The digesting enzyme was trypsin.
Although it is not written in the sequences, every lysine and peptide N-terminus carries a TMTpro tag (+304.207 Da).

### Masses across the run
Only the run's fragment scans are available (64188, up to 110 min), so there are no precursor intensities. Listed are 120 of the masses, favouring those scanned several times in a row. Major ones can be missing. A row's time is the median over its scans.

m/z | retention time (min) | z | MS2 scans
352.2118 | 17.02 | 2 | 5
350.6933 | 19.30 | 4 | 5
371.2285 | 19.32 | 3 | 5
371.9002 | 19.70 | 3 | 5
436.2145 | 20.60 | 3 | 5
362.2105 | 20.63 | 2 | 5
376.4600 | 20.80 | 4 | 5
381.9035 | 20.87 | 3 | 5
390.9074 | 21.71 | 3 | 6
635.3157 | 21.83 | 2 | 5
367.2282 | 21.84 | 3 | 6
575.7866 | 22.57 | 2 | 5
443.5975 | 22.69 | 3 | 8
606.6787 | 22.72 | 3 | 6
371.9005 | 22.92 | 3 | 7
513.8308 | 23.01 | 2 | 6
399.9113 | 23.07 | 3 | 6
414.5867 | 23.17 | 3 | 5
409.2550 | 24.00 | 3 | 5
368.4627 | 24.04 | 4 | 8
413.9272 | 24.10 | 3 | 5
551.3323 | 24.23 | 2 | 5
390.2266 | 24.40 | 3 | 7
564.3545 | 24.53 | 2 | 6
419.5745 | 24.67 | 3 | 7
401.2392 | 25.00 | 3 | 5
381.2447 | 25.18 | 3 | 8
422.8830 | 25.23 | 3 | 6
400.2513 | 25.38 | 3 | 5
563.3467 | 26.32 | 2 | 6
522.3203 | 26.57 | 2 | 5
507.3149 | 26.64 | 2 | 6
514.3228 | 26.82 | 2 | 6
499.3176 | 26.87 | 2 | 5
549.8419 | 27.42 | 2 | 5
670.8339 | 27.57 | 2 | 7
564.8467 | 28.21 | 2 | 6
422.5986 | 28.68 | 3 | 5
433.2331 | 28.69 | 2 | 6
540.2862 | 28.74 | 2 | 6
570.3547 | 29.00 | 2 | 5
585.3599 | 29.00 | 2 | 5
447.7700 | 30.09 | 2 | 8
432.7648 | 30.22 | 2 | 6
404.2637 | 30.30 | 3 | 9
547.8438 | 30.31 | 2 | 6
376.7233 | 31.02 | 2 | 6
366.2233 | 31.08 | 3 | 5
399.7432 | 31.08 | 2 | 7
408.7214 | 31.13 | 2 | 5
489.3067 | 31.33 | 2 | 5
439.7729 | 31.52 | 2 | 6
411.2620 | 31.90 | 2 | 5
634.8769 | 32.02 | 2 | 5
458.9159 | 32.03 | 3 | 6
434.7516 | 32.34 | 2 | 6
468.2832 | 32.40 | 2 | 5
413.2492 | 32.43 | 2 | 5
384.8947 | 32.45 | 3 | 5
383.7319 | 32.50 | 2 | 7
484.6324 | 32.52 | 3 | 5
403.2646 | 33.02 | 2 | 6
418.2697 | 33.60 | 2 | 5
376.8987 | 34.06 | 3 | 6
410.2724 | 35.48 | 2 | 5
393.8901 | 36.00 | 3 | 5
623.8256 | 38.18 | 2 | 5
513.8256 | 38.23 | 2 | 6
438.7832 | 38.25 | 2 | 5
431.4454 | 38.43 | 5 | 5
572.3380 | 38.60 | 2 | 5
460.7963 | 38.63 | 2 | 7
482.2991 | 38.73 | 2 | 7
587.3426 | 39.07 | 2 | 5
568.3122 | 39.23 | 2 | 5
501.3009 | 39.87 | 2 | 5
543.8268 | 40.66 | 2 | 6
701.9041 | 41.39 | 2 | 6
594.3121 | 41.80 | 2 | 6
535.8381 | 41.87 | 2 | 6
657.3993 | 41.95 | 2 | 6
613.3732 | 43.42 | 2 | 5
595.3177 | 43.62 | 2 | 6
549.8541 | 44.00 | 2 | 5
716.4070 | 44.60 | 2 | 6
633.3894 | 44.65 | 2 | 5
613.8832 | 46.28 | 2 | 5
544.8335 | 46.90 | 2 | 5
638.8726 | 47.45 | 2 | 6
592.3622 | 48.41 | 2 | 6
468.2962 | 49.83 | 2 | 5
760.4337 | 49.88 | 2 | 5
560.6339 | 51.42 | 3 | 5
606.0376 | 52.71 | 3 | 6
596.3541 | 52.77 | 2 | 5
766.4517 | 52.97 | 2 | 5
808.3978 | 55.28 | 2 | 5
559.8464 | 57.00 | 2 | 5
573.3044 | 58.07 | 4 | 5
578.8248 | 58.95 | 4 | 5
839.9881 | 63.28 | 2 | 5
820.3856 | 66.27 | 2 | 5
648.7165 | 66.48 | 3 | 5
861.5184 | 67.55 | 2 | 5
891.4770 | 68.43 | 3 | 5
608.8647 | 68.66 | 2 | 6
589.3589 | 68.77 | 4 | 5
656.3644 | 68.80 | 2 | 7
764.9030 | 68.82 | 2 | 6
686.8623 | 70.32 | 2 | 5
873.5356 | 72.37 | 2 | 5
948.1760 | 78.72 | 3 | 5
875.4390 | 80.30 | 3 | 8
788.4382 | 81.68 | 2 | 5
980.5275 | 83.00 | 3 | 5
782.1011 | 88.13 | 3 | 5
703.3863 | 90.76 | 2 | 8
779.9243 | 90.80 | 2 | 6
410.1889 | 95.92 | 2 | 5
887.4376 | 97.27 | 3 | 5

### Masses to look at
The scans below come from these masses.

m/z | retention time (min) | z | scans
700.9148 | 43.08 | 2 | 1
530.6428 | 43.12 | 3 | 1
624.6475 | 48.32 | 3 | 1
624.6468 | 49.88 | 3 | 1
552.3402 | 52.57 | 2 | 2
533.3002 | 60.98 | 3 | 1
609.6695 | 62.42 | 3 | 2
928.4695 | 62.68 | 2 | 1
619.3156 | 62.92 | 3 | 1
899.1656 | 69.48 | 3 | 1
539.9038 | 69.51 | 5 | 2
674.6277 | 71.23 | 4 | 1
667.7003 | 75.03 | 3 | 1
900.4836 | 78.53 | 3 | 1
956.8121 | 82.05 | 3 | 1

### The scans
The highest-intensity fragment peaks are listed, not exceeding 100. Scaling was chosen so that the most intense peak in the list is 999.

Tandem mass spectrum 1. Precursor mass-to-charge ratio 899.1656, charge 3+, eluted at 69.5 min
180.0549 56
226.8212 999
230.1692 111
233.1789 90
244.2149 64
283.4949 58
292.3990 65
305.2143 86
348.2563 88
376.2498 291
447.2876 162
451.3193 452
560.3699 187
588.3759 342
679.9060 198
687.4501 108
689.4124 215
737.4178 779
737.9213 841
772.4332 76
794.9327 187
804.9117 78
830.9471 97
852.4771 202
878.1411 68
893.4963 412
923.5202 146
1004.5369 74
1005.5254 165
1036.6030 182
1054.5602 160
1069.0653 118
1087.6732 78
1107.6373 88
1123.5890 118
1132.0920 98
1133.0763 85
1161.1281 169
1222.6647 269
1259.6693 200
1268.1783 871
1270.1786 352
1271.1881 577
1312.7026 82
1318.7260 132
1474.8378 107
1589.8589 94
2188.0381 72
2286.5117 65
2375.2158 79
Proposed sequence: AAIEYAIAN(+0.98)DRDSVTLVHK
Conf.: very strong
Not ruled out: none found
Fragment annotation: 737.9213 = y10^2+ isotope, 737.4178 = y10^2+, 451.3193 = y1, 893.4963 = precursor-17^3+, 588.3759 = y2, 376.2498 = b1, 1222.6647 = b9, 689.4124 = b4, 852.4771 = b5, 679.9060 = y9^2+, 794.9327 = y11^2+, 560.3699 = b3, 1036.6030 = b7, 447.2876 = b2, 1054.5602 = b17^2+, 923.5202 = b6, 687.4501 = y3, 348.2563 = a1, 1107.6373 = b8, 305.2143 = tag ion, 804.9117 = b12^2+, 1087.6732 = y7

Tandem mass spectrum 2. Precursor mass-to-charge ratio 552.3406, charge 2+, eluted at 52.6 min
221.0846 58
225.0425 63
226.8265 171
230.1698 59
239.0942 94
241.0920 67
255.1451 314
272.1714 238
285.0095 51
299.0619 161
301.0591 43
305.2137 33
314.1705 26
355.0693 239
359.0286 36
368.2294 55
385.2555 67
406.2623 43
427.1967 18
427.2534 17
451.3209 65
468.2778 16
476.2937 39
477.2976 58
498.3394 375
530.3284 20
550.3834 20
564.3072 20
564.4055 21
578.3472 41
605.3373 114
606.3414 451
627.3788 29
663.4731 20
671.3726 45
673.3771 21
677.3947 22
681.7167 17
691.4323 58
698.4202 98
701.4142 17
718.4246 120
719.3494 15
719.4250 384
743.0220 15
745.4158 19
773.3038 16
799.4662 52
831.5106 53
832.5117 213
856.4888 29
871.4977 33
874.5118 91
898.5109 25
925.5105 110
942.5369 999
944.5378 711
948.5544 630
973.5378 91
Proposed sequence: TAEILPR
Conf.: strong
Not ruled out: none found
Fragment annotation: 606.3414 = b3, 719.4250 = b4, 498.3394 = y4, 255.1451 = y2-17, 272.1714 = y2, 832.5117 = b5, 698.4202 = y6, 385.2555 = y3, 691.4323 = a4, 477.2976 = b2, 368.2294 = y3-17, 406.2623 = b1, 578.3472 = a3, 305.2137 = tag ion, 627.3788 = y5, 314.1705 = internal AEI, 427.2534 = internal AEIL, 701.4142 = b4-18

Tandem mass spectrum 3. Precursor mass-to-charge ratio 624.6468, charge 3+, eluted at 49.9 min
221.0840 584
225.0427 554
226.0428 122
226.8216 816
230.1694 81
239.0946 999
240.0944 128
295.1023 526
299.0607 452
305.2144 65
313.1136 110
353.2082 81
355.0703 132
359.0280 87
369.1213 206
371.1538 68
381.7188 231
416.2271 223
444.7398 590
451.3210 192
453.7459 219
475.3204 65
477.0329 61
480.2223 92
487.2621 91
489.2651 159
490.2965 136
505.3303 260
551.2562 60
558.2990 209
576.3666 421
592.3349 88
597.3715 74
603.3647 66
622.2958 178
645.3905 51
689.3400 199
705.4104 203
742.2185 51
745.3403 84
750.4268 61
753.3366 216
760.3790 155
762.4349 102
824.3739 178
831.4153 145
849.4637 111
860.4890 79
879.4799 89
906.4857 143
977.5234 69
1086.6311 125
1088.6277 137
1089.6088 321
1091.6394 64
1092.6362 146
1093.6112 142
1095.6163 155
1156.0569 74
Proposed sequence: TVAEGSGAAAMAAAM(+15.99)SR
Conf.: very strong
Not ruled out: none found
Fragment annotation: 576.3666 = b3, 505.3303 = b2, 416.2271 = y4-64, 753.3366 = y7, 558.2990 = y6-64, 705.4104 = b4, 689.3400 = y7-64, 622.2958 = y6, 824.3739 = y8, 760.3790 = y8-64, 831.4153 = y9-64, 906.4857 = b7, 849.4637 = b6, 762.4349 = b5, 480.2223 = y4, 487.2621 = y5-64, 977.5234 = b8, 305.2144 = tag ion, 551.2562 = y5

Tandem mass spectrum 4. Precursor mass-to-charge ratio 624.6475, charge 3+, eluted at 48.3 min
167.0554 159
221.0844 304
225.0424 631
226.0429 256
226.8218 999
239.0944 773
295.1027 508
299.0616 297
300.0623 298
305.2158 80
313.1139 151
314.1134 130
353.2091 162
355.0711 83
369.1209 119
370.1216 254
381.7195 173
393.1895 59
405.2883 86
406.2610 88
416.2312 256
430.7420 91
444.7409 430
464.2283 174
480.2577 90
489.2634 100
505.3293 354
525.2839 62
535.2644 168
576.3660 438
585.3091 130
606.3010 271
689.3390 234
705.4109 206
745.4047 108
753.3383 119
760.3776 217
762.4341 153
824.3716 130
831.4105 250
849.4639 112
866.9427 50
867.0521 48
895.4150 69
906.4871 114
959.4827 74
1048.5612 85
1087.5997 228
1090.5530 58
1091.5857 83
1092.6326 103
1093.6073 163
The same precursor as scan 3, but 2 min earlier. A modification may sit on another residue here, which would move the fragments between the two sites. Recurring here: that scan's b2, b3, b4, b5, b6, b7, y7 and y8.
Proposed sequence: TVAEGSGAAAM(+15.99)AAAMSR
Conf.: very strong
Not ruled out: none found
Fragment annotation: 576.3660 = b3, 505.3293 = b2, 606.3010 = y6, 831.4105 = y9-64, 689.3390 = y7-64, 760.3776 = y8-64, 705.4109 = b4, 464.2283 = y4, 535.2644 = y5, 762.4341 = b5, 824.3716 = y8, 753.3383 = y7, 906.4871 = b7, 849.4639 = b6, 406.2610 = b1, 1048.5612 = b9, 305.2158 = tag ion, 895.4150 = y9, 393.1895 = y3

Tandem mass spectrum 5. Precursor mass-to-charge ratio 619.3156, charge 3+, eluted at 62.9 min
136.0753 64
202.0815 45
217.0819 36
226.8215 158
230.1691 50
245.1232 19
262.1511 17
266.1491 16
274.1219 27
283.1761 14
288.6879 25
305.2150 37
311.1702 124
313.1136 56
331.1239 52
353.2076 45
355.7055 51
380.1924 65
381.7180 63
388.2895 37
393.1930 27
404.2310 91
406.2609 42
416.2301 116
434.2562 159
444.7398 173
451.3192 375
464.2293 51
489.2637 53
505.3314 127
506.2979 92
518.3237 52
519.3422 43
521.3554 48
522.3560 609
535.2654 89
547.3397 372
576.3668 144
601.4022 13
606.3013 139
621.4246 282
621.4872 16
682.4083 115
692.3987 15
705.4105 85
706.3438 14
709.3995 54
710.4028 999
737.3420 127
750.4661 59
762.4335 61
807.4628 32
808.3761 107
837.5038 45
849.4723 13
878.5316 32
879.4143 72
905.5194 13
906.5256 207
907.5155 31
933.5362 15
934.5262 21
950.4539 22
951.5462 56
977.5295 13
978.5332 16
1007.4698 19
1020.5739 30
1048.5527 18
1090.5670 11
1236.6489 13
Compared with scan 3, this peptide measures about 15.99 Da lighter. Shared peaks include that scan's b2, b3, b4, b5, b6 and b8. Moved by the same mass: that scan's y4 to 464.2293, y5 to 535.2654, y6 to 606.3013, y7 to 737.3420, y8 to 808.3761.
Proposed sequence: TVAEGSGAAAMAAAMSR
Conf.: very strong
Not ruled out: none found
Fragment annotation: 576.3668 = b3, 606.3013 = y6, 505.3314 = b2, 737.3420 = y7, 808.3761 = y8, 535.2654 = y5, 705.4105 = b4, 879.4143 = y9, 762.4335 = b5, 464.2293 = y4, 406.2609 = b1, 305.2150 = tag ion, 393.1930 = y3, 950.4539 = y10, 245.1232 = y2-17, 1007.4698 = y11, 1048.5527 = b9, 262.1511 = y2, 978.5332 = b8 isotope, 977.5295 = b8, 849.4723 = b6
Likely also present: ELYPVNSEVAK/3 at m/z 619.69, with 451.3192 = y1, 522.3560 = y2, 547.3397 = b2, 621.4246 = y3, 710.4028 = b3, 750.4661 = y4, 837.5038 = y5, 906.5256 = b5, 951.5462 = y6, 1020.5739 = b6, 1236.6489 = b8

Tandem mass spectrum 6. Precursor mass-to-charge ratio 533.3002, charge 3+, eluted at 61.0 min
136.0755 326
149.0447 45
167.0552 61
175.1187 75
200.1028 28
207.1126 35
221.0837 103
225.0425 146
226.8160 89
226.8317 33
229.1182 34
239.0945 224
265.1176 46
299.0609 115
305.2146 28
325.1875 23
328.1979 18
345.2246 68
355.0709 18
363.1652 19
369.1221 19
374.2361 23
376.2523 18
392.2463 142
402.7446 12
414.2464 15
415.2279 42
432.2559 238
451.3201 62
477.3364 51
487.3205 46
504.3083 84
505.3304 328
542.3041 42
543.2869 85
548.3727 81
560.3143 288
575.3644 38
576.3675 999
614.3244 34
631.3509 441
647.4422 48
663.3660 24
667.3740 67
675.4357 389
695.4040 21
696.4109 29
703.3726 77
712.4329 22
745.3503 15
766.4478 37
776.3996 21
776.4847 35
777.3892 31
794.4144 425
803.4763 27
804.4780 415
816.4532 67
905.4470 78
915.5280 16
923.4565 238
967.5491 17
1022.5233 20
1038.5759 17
Proposed sequence: SLAVEYAQSGIR
Conf.: very strong
Not ruled out: none found
Fragment annotation: 576.3675 = b3, 631.3509 = y6, 794.4144 = y7, 804.4780 = b5, 675.4357 = b4, 505.3304 = b2, 136.0755 = immonium Y, 560.3143 = y5, 432.2559 = y4, 923.4565 = y8, 392.2463 = b1, 543.2869 = y5-17, 548.3727 = a3, 905.4470 = y8-18, 175.1187 = y1, 345.2246 = y3, 477.3364 = a2, 647.4422 = a4, 487.3205 = b2-18, 415.2279 = y4-17, 542.3041 = y5-18, 776.4847 = a5, 229.1182 = internal VE, 614.3244 = y6-17, 777.3892 = y7-17, 305.2146 = tag ion, 200.1028 = internal AQ, 776.3996 = y7-18, 1022.5233 = y9, 363.1652 = internal YAQ, 328.1979 = y3-17, 967.5491 = b6, 1038.5759 = b7, 414.2464 = y4-18

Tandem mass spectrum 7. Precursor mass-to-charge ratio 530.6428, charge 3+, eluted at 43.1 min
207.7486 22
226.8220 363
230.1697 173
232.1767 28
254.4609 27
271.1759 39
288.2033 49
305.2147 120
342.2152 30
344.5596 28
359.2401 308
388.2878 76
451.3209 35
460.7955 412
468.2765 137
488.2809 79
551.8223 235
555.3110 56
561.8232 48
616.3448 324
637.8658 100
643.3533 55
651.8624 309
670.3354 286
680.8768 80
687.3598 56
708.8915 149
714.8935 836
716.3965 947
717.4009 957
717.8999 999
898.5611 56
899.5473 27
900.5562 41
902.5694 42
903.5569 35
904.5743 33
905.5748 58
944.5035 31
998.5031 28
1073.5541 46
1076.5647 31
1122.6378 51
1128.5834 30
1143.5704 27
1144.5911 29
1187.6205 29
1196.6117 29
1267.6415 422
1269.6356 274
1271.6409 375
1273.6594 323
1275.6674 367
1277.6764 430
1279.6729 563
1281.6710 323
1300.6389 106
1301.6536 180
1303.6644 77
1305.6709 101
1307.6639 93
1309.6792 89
Proposed sequence: YSDKEALR
Conf.: very strong
Not ruled out: none found
Fragment annotation: 460.7955 = y5^2+, 616.3448 = b5^2+, 651.8624 = b6^2+, 359.2401 = y3, 670.3354 = b3, 551.8223 = b4^2+, 468.2765 = b1, 305.2147 = tag ion, 488.2809 = y4, 555.3110 = b2, 643.3533 = b6-17^2+, 1122.6378 = y7, 288.2033 = y2, 561.8232 = y7^2+, 902.5694 = y5-18, 271.1759 = y2-17, 903.5569 = y5-17, 342.2152 = y3-17

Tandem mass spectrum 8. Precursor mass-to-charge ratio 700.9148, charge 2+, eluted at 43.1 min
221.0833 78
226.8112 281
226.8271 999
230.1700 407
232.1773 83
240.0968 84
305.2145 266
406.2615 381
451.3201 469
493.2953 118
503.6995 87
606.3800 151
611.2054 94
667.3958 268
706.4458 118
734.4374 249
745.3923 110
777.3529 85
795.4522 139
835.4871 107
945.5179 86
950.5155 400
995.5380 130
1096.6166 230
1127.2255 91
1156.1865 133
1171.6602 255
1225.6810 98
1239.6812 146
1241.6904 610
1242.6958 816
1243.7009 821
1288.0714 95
Proposed sequence: TSLQTDK
Conf.: very strong
Not ruled out: none found
Fragment annotation: 451.3201 = y1, 950.5155 = b6, 406.2615 = b1, 667.3958 = y3, 305.2145 = tag ion, 734.4374 = b4, 606.3800 = b3, 795.4522 = y4, 493.2953 = b2, 706.4458 = a4, 835.4871 = b5

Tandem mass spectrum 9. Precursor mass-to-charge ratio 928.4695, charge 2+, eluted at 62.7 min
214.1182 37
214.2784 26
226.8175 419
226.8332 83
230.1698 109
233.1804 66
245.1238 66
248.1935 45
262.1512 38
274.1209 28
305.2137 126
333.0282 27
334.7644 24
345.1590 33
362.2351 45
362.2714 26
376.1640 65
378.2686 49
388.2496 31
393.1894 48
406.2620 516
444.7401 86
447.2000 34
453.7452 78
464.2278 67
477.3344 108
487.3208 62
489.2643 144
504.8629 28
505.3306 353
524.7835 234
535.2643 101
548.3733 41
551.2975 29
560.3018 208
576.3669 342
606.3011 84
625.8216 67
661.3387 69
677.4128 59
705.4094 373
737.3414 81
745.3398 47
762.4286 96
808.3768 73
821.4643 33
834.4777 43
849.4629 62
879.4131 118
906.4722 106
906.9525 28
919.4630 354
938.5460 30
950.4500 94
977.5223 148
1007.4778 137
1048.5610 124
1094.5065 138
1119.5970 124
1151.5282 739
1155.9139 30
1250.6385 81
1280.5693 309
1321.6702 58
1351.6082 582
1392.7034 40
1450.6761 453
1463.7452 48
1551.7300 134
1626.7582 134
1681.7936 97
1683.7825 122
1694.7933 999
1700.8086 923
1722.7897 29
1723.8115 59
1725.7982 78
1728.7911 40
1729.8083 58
Same neutral mass as scan 5, at another charge and at about the same time. Recurring here: scan 5's y4, y5, y6, y7, y8, y9, y10 and y11.
Proposed sequence: TVAEGSGAAAMAAAMSR
Conf.: very strong
Not ruled out: none found
Fragment annotation: 1151.5282 = y13, 1351.6082 = y15, 406.2620 = b1, 1450.6761 = y16, 705.4094 = b4, 919.4630 = precursor-18^2+, 505.3306 = b2, 576.3669 = b3, 1280.5693 = y14, 977.5223 = b8, 1094.5065 = y12, 1007.4778 = y11, 305.2137 = tag ion, 1048.5610 = b9, 1119.5970 = b10, 879.4131 = y9, 477.3344 = a2, 535.2643 = y5, 762.4286 = b5, 950.4500 = y10, 606.3011 = y6, 737.3414 = y7, 1250.6385 = b11, 808.3768 = y8, 464.2278 = y4, 245.1238 = y2-17, 376.1640 = y3-17, 849.4629 = b6, 487.3208 = b2-18, 677.4128 = a4, 1321.6702 = b12, 378.2686 = a1, 393.1894 = y3, 1463.7452 = b14, 548.3733 = a3, 1392.7034 = b13, 262.1512 = y2, 214.1182 = internal AAA, 447.2000 = y4-17, 345.1590 = internal AAAM, 821.4643 = a6, 274.1209 = internal AAM

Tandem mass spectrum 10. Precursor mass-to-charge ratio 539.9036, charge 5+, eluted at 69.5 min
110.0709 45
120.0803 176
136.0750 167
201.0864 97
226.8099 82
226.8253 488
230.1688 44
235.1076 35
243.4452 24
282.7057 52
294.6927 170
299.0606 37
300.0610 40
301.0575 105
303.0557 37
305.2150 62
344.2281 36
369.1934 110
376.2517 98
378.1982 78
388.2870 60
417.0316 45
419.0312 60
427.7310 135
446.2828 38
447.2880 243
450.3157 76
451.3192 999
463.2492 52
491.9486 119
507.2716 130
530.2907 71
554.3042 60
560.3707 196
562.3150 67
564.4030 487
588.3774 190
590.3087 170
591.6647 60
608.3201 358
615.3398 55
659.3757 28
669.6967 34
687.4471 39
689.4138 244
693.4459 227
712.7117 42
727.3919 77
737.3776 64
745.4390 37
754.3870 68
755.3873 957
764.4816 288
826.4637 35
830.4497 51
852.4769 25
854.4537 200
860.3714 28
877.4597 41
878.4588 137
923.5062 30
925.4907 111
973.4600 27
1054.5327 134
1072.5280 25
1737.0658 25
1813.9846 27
Same neutral mass as scan 1, in a different charge state and at about the same time. The peaks in common include that scan's b2, b3, b4, b5, b6, y1, y2 and y3.
Proposed sequence: AAIEYAIAN(+0.98)DRDSVTLVHK
Conf.: strong
Not ruled out: none found
Fragment annotation: 451.3192 = y1, 689.4138 = b4, 447.2880 = b2, 560.3707 = b3, 588.3774 = y2, 294.6927 = y2^2+, 136.0750 = immonium Y, 491.9486 = y10^3+, 376.2517 = b1, 530.2907 = y11^3+, 305.2150 = tag ion, 591.6647 = y13^3+, 615.3398 = y14^3+, 830.4497 = y12^2+, 110.0709 = immonium H, 712.7117 = y16^3+, 687.4471 = y3, 344.2281 = y3^2+, 669.6967 = y15^3+, 923.5062 = b6, 852.4769 = b5

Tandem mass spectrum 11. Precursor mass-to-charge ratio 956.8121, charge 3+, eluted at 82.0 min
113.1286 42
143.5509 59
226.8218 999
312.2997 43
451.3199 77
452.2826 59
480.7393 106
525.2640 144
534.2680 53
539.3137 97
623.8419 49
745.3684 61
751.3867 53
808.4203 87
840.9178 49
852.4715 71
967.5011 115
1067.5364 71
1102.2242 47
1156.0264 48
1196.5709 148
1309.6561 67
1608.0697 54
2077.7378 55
Proposed sequence: FSPN(+0.98)GSTAEIFTMNVDGSEQK
Conf.: strong
Not ruled out: none found
Fragment annotation: 1196.5709 = b9, 967.5011 = y6, 539.3137 = b2, 808.4203 = b5, 451.3199 = y1, 1067.5364 = b8, 852.4715 = y5, 1309.6561 = b10, 452.2826 = b1, 751.3867 = b4

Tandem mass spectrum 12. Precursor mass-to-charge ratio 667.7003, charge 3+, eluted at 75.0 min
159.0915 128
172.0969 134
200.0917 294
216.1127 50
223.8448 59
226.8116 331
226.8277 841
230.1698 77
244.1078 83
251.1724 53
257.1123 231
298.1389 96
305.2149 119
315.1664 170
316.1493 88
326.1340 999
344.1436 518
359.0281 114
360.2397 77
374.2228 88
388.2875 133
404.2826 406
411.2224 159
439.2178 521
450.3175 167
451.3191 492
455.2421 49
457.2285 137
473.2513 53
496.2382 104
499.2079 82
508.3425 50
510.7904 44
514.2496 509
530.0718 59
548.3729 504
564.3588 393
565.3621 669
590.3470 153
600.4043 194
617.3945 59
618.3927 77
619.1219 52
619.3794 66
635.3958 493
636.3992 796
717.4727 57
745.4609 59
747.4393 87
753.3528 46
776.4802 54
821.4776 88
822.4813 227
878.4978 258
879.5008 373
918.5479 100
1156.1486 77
Proposed sequence: VPVM(+15.99)FDSEDLPK
Conf.: strong
Not ruled out: none found
Fragment annotation: 548.3729 = y2, 451.3191 = y1, 404.2826 = b1, 600.4043 = b3, 305.2149 = tag ion, 747.4393 = b4, 776.4802 = y4

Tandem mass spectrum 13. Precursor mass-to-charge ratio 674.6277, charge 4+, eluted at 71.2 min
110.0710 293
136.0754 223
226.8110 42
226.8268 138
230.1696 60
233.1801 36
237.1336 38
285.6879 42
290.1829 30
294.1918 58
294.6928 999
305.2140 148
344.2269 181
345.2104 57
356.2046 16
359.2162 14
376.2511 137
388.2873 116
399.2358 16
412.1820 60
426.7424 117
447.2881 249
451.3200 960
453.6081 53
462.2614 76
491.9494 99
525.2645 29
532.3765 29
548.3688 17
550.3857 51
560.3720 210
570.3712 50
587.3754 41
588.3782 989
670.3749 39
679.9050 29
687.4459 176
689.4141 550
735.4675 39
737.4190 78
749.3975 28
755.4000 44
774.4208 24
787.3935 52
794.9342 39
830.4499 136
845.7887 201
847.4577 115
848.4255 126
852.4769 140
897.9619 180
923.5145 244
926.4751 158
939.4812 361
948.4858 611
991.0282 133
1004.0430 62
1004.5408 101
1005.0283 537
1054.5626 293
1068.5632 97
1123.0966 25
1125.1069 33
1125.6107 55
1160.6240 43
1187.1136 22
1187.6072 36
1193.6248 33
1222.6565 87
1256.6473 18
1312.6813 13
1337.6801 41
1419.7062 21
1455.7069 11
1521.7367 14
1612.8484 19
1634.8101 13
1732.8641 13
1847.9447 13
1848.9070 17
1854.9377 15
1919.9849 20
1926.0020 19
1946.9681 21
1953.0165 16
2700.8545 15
Same neutral mass as scan 10, in a different charge state, but 2 min later. Shared peaks include scan 10's b6, y1, y2, y2^2+, y3, y3^2+, y10^3+ and y12^2+.
Proposed sequence: AAIEYAIAN(+0.98)DRDSVTLVHK
Conf.: very strong
Not ruled out: none found
Fragment annotation: 294.6928 = y2^2+, 588.3782 = y2, 451.3200 = y1, 948.4858 = b15^2+, 689.4141 = b4, 1005.0283 = b16^2+, 939.4812 = b15-18^2+, 1054.5626 = b17^2+, 110.0710 = immonium H, 447.2881 = b2, 923.5145 = b6, 136.0754 = immonium Y, 560.3720 = b3, 344.2269 = y3^2+, 897.9619 = b14^2+, 687.4459 = y3, 305.2140 = tag ion, 852.4769 = b5, 376.2511 = b1, 830.4499 = y12^2+, 848.4255 = b13^2+, 1004.5408 = y15^2+ isotope, 491.9494 = y10^3+, 1068.5632 = y16^2+, 1222.6565 = b9, 737.4190 = y10^2+, 1004.0430 = y15^2+, 1125.6107 = y17^2+ isotope, 453.6081 = y9^3+, 570.3712 = y2-18, 1160.6240 = y18^2+, 1337.6801 = b10, 794.9342 = y11^2+, 670.3749 = precursor-17^4+, 237.1336 = internal VH, 1125.1069 = y17^2+, 532.3765 = a3, 679.9050 = y9^2+, 1123.0966 = b18^2+

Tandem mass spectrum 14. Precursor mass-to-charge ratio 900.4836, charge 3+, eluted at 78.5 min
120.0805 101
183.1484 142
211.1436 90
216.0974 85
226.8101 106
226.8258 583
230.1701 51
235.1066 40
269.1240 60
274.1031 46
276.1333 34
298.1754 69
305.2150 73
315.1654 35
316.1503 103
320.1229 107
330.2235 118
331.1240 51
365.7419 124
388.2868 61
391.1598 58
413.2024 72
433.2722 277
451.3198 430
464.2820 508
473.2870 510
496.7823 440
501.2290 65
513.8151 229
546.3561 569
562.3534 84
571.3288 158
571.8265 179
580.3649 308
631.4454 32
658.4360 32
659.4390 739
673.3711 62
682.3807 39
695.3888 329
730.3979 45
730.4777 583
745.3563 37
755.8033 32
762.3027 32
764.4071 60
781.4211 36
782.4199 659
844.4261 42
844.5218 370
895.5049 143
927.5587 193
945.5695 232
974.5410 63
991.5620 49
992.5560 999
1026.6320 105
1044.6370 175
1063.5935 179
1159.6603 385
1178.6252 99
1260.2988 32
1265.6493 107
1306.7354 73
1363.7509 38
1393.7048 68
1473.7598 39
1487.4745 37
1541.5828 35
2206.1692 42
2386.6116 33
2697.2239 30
Proposed sequence: QIIANTVDFGASDAPLSDEK
Conf.: very strong
Not ruled out: none found
Fragment annotation: 992.5560 = y6, 659.4390 = b3, 782.4199 = y4, 730.4777 = b4, 546.3561 = b2, 496.7823 = y6^2+, 451.3198 = y1, 1159.6603 = b8, 844.5218 = b5, 695.3888 = y3, 580.3649 = y2, 433.2722 = b1, 945.5695 = b6, 927.5587 = b6-18, 1063.5935 = y7, 1044.6370 = b7, 895.5049 = y5, 183.1484 = internal PL-28, 1265.6493 = y9, 320.1229 = internal DFG, 1026.6320 = b7-18, 316.1503 = internal TVD, 120.0805 = immonium F, 1178.6252 = y8, 211.1436 = internal PL, 216.0974 = internal NT, 562.3534 = y2-18, 1306.7354 = b9, 305.2150 = tag ion, 413.2024 = internal PLSD, 298.1754 = internal PLS, 1393.7048 = y11, 974.5410 = y6-18, 764.4071 = y4-18, 391.1598 = internal DFGA, 331.1240 = internal GASD, 274.1031 = internal ASD, 1363.7509 = b10, 315.1654 = internal NTV, 276.1333 = internal FGA, 631.4454 = a3

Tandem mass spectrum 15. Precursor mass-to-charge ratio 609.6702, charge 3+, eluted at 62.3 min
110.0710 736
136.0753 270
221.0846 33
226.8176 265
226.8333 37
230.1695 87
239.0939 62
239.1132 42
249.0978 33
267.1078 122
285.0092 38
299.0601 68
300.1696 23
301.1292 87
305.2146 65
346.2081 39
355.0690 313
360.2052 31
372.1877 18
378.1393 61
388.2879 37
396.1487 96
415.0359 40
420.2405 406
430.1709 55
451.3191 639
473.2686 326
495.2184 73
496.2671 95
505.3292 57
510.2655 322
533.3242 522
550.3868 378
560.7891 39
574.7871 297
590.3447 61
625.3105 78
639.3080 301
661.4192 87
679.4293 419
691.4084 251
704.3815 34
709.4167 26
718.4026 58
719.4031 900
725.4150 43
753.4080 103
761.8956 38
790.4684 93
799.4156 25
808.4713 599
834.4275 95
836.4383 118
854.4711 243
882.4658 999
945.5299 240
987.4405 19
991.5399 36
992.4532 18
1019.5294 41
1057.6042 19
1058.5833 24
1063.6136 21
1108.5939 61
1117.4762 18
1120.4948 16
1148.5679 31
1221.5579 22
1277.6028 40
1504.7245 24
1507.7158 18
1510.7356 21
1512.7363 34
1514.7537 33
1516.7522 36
Proposed sequence: DLWYHEEVK
Conf.: very strong
Not ruled out: none found
Fragment annotation: 882.4658 = b4, 719.4031 = b3, 110.0710 = immonium H, 451.3191 = y1, 808.4713 = y4, 533.3242 = b2, 679.4293 = y3, 420.2405 = b1, 550.3868 = y2, 473.2686 = y5^2+, 510.2655 = b5^2+, 639.3080 = b7^2+, 574.7871 = b6^2+, 136.0753 = immonium Y, 691.4084 = a3, 854.4711 = a4, 945.5299 = y5, 267.1078 = internal HE, 396.1487 = internal HEE, 790.4684 = y4-18, 301.1292 = internal YH, 661.4192 = y3-18, 495.2184 = internal HEEV, 305.2146 = tag ion, 1108.5939 = y6, 378.1393 = internal HEE-18, 505.3292 = a2, 430.1709 = internal YHE, 239.1132 = internal HE-28, 1019.5294 = b5, 1277.6028 = b7, 704.3815 = y8^2+, 249.0978 = internal HE-18, 1148.5679 = b6, 300.1696 = internal LW

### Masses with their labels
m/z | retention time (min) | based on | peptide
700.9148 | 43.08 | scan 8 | TSLQTDK
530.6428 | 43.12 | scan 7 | YSDKEALR
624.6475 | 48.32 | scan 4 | TVAEGSGAAAM(+15.99)AAAMSR
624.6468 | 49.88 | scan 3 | TVAEGSGAAAMAAAM(+15.99)SR
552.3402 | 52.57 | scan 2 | TAEILPR
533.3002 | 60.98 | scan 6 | SLAVEYAQSGIR
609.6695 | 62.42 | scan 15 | DLWYHEEVK
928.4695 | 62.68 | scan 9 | TVAEGSGAAAMAAAMSR
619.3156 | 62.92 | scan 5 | TVAEGSGAAAMAAAMSR
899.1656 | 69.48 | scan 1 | AAIEYAIAN(+0.98)DRDSVTLVHK
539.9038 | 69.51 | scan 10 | AAIEYAIAN(+0.98)DRDSVTLVHK
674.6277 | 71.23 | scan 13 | AAIEYAIAN(+0.98)DRDSVTLVHK
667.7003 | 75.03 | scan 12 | VPVM(+15.99)FDSEDLPK
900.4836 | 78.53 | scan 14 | QIIANTVDFGASDAPLSDEK
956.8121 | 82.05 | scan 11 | FSPN(+0.98)GSTAEIFTMNVDGSEQK